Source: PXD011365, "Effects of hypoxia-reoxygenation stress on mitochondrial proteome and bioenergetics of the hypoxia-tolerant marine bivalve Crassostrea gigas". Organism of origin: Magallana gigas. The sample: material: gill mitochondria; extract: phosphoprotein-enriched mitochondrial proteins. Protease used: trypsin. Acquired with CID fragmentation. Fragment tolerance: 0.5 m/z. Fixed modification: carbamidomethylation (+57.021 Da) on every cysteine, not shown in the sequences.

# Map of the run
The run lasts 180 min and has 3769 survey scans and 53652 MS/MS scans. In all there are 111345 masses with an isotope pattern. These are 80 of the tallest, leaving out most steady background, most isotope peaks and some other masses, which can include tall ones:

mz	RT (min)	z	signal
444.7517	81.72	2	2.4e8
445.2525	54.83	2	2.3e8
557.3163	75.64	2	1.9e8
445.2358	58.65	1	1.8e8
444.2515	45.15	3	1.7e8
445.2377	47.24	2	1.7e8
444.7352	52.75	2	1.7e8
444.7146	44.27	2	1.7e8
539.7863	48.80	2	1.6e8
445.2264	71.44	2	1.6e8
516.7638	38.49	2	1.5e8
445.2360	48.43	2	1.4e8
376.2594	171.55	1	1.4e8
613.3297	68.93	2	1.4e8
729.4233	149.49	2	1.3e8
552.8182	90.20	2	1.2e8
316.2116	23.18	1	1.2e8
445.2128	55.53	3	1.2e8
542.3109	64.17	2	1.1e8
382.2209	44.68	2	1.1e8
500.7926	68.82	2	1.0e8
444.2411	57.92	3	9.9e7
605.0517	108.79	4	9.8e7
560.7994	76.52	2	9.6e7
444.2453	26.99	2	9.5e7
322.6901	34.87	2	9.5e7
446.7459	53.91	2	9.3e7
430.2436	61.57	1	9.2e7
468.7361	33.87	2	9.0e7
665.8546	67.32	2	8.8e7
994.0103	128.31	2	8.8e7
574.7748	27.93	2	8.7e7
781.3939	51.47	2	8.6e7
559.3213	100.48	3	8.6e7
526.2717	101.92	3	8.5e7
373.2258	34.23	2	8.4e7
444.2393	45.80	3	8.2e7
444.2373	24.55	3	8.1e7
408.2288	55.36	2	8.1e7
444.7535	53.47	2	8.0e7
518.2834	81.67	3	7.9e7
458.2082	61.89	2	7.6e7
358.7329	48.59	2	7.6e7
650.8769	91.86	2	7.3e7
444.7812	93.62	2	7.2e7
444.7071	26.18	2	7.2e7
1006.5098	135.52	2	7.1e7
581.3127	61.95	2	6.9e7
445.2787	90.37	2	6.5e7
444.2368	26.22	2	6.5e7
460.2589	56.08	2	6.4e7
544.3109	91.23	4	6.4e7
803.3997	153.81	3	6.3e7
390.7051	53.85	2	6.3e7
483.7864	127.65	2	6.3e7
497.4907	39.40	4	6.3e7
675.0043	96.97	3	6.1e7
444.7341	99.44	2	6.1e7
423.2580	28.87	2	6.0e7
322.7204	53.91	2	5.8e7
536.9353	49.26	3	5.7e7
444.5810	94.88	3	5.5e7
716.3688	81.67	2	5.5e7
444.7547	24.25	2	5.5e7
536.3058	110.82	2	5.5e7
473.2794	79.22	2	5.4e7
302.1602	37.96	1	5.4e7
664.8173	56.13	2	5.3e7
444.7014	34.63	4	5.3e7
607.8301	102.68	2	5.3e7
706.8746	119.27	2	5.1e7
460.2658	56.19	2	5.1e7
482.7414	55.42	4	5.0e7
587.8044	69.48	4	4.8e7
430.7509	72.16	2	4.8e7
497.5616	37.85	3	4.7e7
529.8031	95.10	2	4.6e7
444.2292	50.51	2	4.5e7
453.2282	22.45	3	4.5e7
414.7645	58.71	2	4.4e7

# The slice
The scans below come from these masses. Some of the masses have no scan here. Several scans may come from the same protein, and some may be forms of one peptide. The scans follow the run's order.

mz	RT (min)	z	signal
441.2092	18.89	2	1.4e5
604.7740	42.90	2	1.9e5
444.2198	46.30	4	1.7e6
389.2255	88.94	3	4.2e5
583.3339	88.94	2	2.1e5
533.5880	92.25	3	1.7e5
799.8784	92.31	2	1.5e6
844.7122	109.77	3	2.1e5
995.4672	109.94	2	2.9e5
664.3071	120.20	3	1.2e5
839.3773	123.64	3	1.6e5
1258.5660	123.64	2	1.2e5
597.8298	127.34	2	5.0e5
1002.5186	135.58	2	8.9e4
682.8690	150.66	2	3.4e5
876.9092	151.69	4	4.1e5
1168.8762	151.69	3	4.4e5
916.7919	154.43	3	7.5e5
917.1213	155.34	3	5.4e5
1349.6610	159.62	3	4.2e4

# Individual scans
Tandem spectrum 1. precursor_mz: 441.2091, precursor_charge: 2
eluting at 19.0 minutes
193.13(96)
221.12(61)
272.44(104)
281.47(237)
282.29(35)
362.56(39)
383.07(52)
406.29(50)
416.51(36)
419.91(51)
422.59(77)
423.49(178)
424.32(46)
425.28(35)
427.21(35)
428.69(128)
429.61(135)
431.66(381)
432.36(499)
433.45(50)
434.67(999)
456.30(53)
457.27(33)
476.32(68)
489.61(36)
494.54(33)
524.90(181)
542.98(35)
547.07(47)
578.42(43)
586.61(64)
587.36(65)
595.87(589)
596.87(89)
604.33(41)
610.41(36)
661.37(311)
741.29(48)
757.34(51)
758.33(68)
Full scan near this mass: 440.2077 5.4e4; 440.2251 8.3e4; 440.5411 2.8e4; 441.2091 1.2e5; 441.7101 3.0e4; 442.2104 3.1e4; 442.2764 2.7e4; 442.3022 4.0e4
Ions assigned: {"476.32": "y4", "604.33": "y5", "661.37": "y6", "221.12": "b2", "406.29": "b4", "587.36": "y5-NH3", "193.13": "a2", "432.36": "precursor-H2O^2+"}
Rank 1: GYGQDSVR [fairly confident]

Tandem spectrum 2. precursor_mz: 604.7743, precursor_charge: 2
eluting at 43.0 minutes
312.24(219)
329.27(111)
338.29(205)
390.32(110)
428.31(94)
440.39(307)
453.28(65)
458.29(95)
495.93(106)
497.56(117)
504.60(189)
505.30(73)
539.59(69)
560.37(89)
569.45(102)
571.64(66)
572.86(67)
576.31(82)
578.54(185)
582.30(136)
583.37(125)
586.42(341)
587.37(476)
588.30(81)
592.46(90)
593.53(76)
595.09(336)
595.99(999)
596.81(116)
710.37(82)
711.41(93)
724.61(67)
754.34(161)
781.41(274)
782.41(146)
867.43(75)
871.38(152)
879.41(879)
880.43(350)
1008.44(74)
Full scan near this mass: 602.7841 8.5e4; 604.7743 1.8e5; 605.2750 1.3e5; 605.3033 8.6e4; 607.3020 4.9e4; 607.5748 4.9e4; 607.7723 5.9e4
Ions assigned: {"338.29": "y2", "453.28": "y3", "582.30": "y4", "711.41": "y5", "782.41": "y6", "879.41": "y7", "440.39": "y7^2+", "1008.44": "y8", "871.38": "b8", "495.93": "y8-H2O^2+", "312.24": "b3-H2O", "595.99": "precursor-H2O^2+", "880.43": "y7 isotope"}
Rank 1: LSEPAEEDYR [confident]

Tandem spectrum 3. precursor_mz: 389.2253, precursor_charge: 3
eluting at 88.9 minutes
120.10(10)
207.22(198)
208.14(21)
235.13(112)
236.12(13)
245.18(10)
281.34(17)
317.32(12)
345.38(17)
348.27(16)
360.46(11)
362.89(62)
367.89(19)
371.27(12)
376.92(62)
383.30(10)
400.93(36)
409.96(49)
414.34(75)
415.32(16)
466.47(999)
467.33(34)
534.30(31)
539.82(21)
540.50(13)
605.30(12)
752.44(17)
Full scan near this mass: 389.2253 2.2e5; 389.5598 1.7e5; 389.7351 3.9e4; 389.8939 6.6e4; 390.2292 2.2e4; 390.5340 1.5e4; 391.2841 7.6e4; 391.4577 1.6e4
Ions assigned: {"414.34": "y4", "409.96": "y7^2+", "466.47": "y8^2+", "539.82": "y9^2+", "235.13": "b2", "348.27": "b3", "752.44": "b6", "376.92": "b6^2+", "400.93": "y7-H2O^2+", "207.22": "a2", "415.32": "y4 isotope"}
Rank 1: SFLEKFPLGK [confident]

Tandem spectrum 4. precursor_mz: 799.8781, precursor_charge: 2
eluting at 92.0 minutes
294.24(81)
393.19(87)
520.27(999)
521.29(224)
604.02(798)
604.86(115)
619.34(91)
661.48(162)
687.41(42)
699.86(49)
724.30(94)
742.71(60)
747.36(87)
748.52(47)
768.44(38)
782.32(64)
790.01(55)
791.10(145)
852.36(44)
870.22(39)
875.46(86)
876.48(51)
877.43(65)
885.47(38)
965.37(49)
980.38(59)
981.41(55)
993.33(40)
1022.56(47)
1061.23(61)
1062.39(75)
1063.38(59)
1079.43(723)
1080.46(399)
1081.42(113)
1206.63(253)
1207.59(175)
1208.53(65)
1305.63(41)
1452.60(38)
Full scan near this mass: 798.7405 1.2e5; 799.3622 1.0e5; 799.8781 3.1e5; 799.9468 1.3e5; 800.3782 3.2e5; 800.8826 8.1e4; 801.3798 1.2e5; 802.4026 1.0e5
Ions assigned: {"294.24": "y2", "520.27": "y4", "619.34": "y5", "747.36": "y6", "875.46": "y7", "1022.56": "y8", "1206.63": "y10", "604.02": "y10^2+", "661.48": "y11^2+", "393.19": "b4", "724.30": "b7", "852.36": "b8", "980.38": "b9", "1079.43": "b10", "1305.63": "b12", "1452.60": "b13", "1062.39": "b10-NH3", "791.10": "precursor-H2O^2+", "521.29": "y4 isotope", "748.52": "y6 isotope", "876.48": "y7 isotope", "1063.38": "b10-NH3 isotope", "1080.46": "b10 isotope", "1207.59": "y10 isotope"}
Rank 1: GGYDPSFQQVPEFK [confident]

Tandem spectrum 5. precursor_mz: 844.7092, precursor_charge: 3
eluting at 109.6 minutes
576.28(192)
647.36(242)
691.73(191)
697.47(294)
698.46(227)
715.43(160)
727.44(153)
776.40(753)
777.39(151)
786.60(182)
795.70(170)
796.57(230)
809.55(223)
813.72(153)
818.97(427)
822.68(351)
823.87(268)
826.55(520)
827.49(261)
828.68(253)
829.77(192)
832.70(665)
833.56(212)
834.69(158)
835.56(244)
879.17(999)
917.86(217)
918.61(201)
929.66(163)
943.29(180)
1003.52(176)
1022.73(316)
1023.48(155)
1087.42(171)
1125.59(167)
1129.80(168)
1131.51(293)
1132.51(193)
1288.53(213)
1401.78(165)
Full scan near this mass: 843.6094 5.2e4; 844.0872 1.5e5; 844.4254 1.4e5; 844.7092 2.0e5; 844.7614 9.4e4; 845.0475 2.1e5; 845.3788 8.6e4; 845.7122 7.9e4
Ions assigned: {"576.28": "y5", "647.36": "y6", "776.40": "y7", "1003.52": "y9", "1131.51": "y10", "1087.42": "y18^2+", "1125.59": "b10", "1288.53": "b11", "822.68": "b14^2+", "879.17": "b15^2+", "943.29": "b16^2+", "777.39": "y7 isotope", "1132.51": "y10 isotope"}
Rank 1: SANSDQFDM[+15.9949]LYIQNIEAGNEEK [fairly confident]

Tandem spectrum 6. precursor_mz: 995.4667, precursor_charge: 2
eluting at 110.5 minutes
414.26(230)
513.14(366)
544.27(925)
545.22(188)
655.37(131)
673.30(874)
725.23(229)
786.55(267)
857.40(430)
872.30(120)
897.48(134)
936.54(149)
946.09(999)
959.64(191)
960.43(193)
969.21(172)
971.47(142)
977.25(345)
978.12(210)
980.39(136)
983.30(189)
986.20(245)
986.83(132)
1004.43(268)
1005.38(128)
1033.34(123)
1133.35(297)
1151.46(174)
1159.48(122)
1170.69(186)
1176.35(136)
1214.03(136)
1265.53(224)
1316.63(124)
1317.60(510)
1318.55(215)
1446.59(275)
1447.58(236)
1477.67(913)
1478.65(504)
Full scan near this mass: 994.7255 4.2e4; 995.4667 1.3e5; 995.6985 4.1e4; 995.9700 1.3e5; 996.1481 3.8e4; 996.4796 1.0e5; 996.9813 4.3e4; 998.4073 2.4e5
Ions assigned: {"544.27": "y5", "673.30": "y6", "857.40": "y8", "1004.43": "y9", "1151.46": "y10", "1265.53": "y11", "1477.67": "y13", "897.48": "y17^2+", "946.09": "y18^2+", "513.14": "b6", "725.23": "b8", "1133.35": "b11", "1317.60": "b13", "1446.59": "b14", "545.22": "y5 isotope", "1005.38": "y9 isotope", "1318.55": "b13 isotope", "1447.58": "b14 isotope", "1478.65": "y13 isotope"}
Rank 1: VPGSGDPDNFFAIEPTNGR [confident]

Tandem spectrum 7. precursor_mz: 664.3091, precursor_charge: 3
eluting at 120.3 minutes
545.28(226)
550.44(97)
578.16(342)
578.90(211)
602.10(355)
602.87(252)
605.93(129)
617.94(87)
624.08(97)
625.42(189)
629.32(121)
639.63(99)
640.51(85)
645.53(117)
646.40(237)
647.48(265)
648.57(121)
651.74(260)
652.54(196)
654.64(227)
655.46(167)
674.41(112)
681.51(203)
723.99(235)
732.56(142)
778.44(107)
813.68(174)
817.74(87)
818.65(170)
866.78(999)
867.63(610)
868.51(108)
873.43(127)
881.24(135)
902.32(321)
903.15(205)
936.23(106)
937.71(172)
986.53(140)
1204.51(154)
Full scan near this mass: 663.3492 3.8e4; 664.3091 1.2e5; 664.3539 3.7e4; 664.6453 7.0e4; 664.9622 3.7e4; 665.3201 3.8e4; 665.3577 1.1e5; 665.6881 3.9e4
Ions assigned: {"545.28": "y5", "674.41": "y6", "986.53": "b10", "1204.51": "b12", "723.99": "b14^2+"}
Rank 1: VPGSGDPDNFFAIEPTN[+0.9840]GR [tentative]

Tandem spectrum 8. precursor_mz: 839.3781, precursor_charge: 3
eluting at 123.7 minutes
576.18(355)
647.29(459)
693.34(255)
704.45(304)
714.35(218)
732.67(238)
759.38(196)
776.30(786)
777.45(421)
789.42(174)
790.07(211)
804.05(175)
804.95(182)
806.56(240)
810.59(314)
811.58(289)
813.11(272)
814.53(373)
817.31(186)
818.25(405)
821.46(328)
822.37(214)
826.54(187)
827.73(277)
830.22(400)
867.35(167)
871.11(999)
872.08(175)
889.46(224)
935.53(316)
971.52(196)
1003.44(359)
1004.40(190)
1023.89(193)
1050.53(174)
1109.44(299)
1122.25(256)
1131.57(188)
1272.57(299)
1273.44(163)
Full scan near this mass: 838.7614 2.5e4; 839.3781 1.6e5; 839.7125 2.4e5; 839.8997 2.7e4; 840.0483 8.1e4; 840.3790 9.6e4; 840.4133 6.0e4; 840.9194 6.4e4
Compared with scan 5, the neutral mass is about 15.99 Da lighter. Shared peaks include that scan's y5, y6, y7, y9 and y10. Moved by the same mass, divided by the ion's charge: scan 5's b10 to 1109.44, b11 to 1272.57, b14^2+ to 814.53, b15^2+ to 871.11, b16^2+ to 935.53.
Ions assigned: {"576.18": "y5", "647.29": "y6", "776.30": "y7", "889.46": "y8", "1003.44": "y9", "1131.57": "y10", "704.45": "y12^2+", "826.54": "y14^2+", "1109.44": "b10", "1272.57": "b11", "693.34": "b12^2+", "814.53": "b14^2+", "871.11": "b15^2+", "935.53": "b16^2+", "759.38": "y7-NH3", "777.45": "y7 isotope", "1004.40": "y9 isotope", "1273.44": "b11 isotope"}
Rank 1: SANSDQFDMLYIQNIEAGNEEK [fairly confident]

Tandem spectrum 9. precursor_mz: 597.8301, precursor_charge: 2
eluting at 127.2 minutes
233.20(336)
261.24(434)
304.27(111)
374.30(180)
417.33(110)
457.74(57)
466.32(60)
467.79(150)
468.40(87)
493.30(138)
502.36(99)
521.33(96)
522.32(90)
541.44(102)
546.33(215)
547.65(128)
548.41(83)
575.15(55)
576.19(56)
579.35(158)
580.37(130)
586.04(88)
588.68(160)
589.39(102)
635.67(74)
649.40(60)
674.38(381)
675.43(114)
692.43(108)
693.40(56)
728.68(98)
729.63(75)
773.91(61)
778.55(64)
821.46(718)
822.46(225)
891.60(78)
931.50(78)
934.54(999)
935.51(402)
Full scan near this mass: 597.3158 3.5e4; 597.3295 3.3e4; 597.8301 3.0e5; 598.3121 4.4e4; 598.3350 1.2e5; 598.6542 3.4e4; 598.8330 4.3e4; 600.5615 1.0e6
Ions assigned: {"304.27": "y2", "417.33": "y3", "546.33": "y4", "674.38": "y5", "821.46": "y6", "934.54": "y7", "467.79": "y7^2+", "541.44": "y8^2+", "261.24": "b2", "374.30": "b3", "521.33": "b4", "649.40": "b5", "778.55": "b6", "891.60": "b7", "233.20": "a2", "588.68": "precursor-H2O^2+", "675.43": "y5 isotope", "822.46": "y6 isotope", "935.51": "y7 isotope"}
Rank 1: LFLFQELER [confident]

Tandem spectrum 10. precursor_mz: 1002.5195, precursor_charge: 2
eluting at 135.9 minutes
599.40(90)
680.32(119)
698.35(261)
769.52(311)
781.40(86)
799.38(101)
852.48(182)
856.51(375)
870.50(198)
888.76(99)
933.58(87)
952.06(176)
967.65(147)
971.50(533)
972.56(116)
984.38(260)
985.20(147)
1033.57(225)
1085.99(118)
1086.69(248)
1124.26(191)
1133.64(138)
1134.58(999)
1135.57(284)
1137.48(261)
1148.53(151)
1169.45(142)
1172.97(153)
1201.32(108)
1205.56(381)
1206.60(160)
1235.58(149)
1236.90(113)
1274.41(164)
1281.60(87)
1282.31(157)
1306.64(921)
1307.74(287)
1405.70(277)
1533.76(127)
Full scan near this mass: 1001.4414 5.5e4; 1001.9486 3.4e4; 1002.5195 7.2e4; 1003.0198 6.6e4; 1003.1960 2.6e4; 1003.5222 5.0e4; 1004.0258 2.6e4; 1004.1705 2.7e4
Ions assigned: {"769.52": "y7", "856.51": "y8", "971.50": "y9", "1134.58": "y10", "1205.56": "y11", "1306.64": "y12", "1405.70": "y13", "1533.76": "y14", "599.40": "b5", "698.35": "b6", "799.38": "b7", "870.50": "b8", "1033.57": "b9", "1148.53": "b10", "1235.58": "b11", "680.32": "b6-H2O", "781.40": "b7-H2O", "852.48": "b8-H2O", "972.56": "y9 isotope", "1135.57": "y10 isotope", "1206.60": "y11 isotope", "1307.74": "y12 isotope"}
Rank 1: ELDIQVTAYDSPLDAVVR [fairly confident]

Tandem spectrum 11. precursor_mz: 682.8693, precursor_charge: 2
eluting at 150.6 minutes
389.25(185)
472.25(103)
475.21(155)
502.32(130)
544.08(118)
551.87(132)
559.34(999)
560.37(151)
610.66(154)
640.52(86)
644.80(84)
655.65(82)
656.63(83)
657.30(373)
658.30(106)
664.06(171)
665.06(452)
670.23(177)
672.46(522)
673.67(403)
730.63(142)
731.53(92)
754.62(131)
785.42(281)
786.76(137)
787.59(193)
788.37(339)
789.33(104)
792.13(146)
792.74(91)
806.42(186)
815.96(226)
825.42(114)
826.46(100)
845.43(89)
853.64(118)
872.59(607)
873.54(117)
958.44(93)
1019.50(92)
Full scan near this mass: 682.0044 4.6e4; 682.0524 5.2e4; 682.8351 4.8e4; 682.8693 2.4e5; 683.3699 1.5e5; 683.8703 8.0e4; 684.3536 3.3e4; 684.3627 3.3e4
Ions assigned: none
Rank 1: unidentified

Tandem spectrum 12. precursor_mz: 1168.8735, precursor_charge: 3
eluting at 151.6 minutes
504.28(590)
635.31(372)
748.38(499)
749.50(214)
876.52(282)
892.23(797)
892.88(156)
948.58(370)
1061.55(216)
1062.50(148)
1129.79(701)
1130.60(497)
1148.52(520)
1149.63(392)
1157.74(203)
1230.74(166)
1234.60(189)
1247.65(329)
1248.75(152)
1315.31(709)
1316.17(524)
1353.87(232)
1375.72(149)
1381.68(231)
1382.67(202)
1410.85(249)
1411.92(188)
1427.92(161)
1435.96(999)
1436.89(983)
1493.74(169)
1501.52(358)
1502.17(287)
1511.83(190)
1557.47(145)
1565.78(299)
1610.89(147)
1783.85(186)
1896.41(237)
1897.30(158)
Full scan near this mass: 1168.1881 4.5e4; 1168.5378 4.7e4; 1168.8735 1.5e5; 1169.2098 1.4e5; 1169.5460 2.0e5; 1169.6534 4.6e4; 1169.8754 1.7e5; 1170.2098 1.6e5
Ions assigned: {"504.28": "y5", "635.31": "y6", "748.38": "y7", "876.52": "y8", "1061.55": "y10", "1148.52": "y11", "1247.65": "y12", "1410.85": "y13", "1234.60": "b12", "1381.68": "b13", "892.23": "b17^2+", "948.58": "b18^2+", "1129.79": "b21^2+", "1315.31": "b25^2+", "1435.96": "b27^2+", "1501.52": "b28^2+", "749.50": "y7 isotope", "1149.63": "y11 isotope", "1248.75": "y12 isotope", "1382.67": "b13 isotope", "1411.92": "y13 isotope"}
Rank 1: VPAFESASGDCLFESNAIAQYVSNAQLMGANSR [fairly confident]

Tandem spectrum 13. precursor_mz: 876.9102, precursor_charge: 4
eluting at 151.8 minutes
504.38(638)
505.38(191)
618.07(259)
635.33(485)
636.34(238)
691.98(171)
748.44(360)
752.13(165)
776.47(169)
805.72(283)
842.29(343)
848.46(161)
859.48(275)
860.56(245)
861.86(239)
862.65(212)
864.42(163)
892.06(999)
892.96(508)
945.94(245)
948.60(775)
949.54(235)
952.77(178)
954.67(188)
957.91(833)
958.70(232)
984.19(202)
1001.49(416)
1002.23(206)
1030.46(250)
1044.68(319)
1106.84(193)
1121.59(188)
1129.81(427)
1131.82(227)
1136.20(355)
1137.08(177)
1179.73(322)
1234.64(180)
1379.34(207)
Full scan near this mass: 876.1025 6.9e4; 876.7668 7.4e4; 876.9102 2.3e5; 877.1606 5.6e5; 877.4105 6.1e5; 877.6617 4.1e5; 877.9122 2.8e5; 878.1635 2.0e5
The same neutral mass as scan 12, at another charge and at about the same time. The peaks in common include that scan's b12, b17^2+, b18^2+, b21^2+, y5, y6 and y7.
Ions assigned: {"504.38": "y5", "635.33": "y6", "748.44": "y7", "805.72": "y15^2+", "861.86": "y16^2+", "954.67": "y18^2+", "1136.20": "y21^2+", "1121.59": "b11", "1234.64": "b12", "892.06": "b17^2+", "948.60": "b18^2+", "984.19": "b19^2+", "1129.81": "b21^2+", "1379.34": "b26^2+", "859.48": "y8-NH3", "505.38": "y5 isotope", "636.34": "y6 isotope"}
Rank 1: VPAFESASGDCLFESNAIAQYVSNAQLMGANSR [fairly confident]

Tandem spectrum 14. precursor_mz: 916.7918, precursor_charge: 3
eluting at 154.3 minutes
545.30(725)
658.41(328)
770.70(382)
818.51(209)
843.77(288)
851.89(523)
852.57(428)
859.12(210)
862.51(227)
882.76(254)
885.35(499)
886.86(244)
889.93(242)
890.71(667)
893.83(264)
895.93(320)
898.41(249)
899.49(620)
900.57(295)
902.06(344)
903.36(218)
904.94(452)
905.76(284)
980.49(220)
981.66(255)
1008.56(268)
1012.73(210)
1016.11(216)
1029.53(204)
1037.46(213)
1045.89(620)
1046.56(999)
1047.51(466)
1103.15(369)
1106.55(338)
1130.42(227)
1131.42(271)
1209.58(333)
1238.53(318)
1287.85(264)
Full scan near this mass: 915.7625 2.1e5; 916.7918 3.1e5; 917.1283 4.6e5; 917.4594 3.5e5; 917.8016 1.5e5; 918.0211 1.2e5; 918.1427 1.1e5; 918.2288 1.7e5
Ions assigned: {"545.30": "y4", "658.41": "y5", "885.35": "y7", "770.70": "y13^2+", "851.89": "y14^2+", "1209.58": "b10", "1045.89": "b18^2+", "1287.85": "b22^2+", "1029.53": "b9-NH3"}
Rank 1: NYNGASYYIYPTTELLNLLNQQR [fairly confident]

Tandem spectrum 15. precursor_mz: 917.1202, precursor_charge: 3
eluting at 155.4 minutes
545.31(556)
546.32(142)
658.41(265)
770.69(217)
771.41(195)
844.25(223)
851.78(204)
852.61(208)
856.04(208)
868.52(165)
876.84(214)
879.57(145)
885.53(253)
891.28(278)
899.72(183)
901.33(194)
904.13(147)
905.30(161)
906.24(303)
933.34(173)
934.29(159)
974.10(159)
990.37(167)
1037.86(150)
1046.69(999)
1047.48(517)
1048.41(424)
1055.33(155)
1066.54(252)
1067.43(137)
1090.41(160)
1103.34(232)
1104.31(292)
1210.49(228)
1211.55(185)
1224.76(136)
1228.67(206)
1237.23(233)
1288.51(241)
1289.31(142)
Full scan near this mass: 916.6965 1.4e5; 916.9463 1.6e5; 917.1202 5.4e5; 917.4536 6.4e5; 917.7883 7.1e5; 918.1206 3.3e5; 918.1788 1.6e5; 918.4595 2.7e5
Against scan 14, the neutral mass is about 0.99 Da heavier. Shared peaks include scan 14's y4, y5, y7 and y13^2+.
Ions assigned: {"545.31": "y4", "658.41": "y5", "885.53": "y7", "770.69": "y13^2+", "1210.49": "b10", "1046.69": "b18^2+", "1103.34": "b19^2+", "868.52": "y7-NH3", "899.72": "y15-H2O^2+", "771.41": "y6 or b7", "990.37": "y16^2+ or b17^2+", "546.32": "y4 isotope", "1211.55": "b10 isotope"}
Rank 1: NYN[+0.9840]GASYYIYPTTELLNLLNQQR [leaning]; N[+0.9840]YNGASYYIYPTTELLNLLNQQR [doubtful]

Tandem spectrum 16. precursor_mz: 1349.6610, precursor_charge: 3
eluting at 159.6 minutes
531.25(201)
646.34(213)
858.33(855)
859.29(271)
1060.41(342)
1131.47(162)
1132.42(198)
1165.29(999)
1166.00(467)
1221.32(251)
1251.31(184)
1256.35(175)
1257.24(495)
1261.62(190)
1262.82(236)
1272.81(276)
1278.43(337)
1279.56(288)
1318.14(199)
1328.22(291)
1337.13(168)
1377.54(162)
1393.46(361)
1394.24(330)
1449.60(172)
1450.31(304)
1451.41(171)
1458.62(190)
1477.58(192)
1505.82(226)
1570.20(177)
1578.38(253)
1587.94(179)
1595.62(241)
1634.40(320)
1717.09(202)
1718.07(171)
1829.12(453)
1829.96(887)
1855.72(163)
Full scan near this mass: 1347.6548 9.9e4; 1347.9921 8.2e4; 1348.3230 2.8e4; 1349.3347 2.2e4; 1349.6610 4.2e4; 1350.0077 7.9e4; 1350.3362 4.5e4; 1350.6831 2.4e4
Ions assigned: {"531.25": "y5", "646.34": "y6", "858.33": "y8", "1060.41": "y10", "1131.47": "y11", "1278.43": "y12", "1377.54": "y13", "1855.72": "y17", "1166.00": "y21^2+", "1272.81": "y23^2+", "1337.13": "y24^2+", "1393.46": "y25^2+", "1450.31": "y26^2+", "1578.38": "y28^2+", "1829.12": "y32^2+", "1261.62": "b10", "1165.29": "b19^2+", "1458.62": "b24^2+", "1595.62": "b27^2+", "1328.22": "y24-H2O^2+", "1262.82": "y33^3+ or b21-NH3^2+", "859.29": "y8 isotope", "1279.56": "y12 isotope"}
Rank 1: FNQPEYLQQIIETIPIYTHVLQ[+0.9840]VFASDPDDGNNAR [doubtful]; FN[+0.9840]QPEYLQQIIETIPIYTHVLQVFASDPDDGNNAR [doubtful]; FNQPEYLQ[+0.9840]QIIETIPIYTHVLQVFASDPDDGNNAR [doubtful]; FNQPEYLQQ[+0.9840]IIETIPIYTHVLQVFASDPDDGNNAR [doubtful]

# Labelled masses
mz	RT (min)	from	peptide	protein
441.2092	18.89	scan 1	GYGQDSVR	ParB/Sulfiredoxin domain-containing protein (A0A8W8LTR8)
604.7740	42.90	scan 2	LSEPAEEDYR	Cadherin domain-containing protein (A0A8W8LX26)
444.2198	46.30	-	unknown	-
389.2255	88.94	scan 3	SFLEKFPLGK	Elongation factor 1-gamma (A0A8W8I0T1)
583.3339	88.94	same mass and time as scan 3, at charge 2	SFLEKFPLGK	Elongation factor 1-gamma (A0A8W8I0T1)
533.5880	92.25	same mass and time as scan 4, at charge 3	GGYDPSFQQVPEFK	Cadherin domain-containing protein (A0A8W8LX26)
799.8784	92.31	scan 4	GGYDPSFQQVPEFK	Cadherin domain-containing protein (A0A8W8LX26)
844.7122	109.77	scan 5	SANSDQFDM[+15.9949]LYIQNIEAGNEEK	a variant or close relative of Cadherin domain-containing protein (A0A8W8LX26)
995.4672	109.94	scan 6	VPGSGDPDNFFAIEPTNGR	Cadherin domain-containing protein (A0A8W8LX26)
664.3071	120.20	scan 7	VPGSGDPDNFFAIEPTN[+0.9840]GR (uncertain)	Cadherin domain-containing protein (A0A8W8LX26), if the peptide is right
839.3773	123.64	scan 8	SANSDQFDMLYIQNIEAGNEEK	a variant or close relative of Cadherin domain-containing protein (A0A8W8LX26)
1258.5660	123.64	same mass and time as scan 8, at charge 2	SANSDQFDMLYIQNIEAGNEEK	a variant or close relative of Cadherin domain-containing protein (A0A8W8LX26)
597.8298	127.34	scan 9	LFLFQELER	ParB/Sulfiredoxin domain-containing protein (A0A8W8LTR8)
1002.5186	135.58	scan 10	ELDIQVTAYDSPLDAVVR	Cadherin domain-containing protein (A0A8W8LX26)
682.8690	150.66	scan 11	unknown	-
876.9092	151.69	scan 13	VPAFESASGDCLFESNAIAQYVSNAQLMGANSR	Elongation factor 1-gamma (A0A8W8I0T1)
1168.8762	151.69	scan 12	VPAFESASGDCLFESNAIAQYVSNAQLMGANSR	Elongation factor 1-gamma (A0A8W8I0T1)
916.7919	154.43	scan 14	NYNGASYYIYPTTELLNLLNQQR	Cadherin domain-containing protein (A0A8W8LX26)
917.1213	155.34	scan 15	NYN[+0.9840]GASYYIYPTTELLNLLNQQR (site uncertain)	Cadherin domain-containing protein (A0A8W8LX26)
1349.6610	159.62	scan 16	FNQPEYLQQIIETIPIYTHVLQ[+0.9840]VFASDPDDGNNAR (only a guess)	Cadherin domain-containing protein (A0A8W8LX26), if the peptide is right

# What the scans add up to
- Scans 1 and 9: 2 peptides of ParB/Sulfiredoxin domain-containing protein (A0A8W8LTR8, Magallana gigas). These scans cover residues 70-78 and 114-121 of its 139 residues.
- Scans 2, 4, 5, 6, 8, 10, 14 and 15: 6 peptides of Cadherin domain-containing protein (A0A8W8LX26, Magallana gigas) or of its close relatives. Scans 7 and 16 may belong here too.
- Scans 3, 12 and 13: 2 peptides of Elongation factor 1-gamma (A0A8W8I0T1, Magallana gigas). These scans cover residues 45-87 of its 419 residues.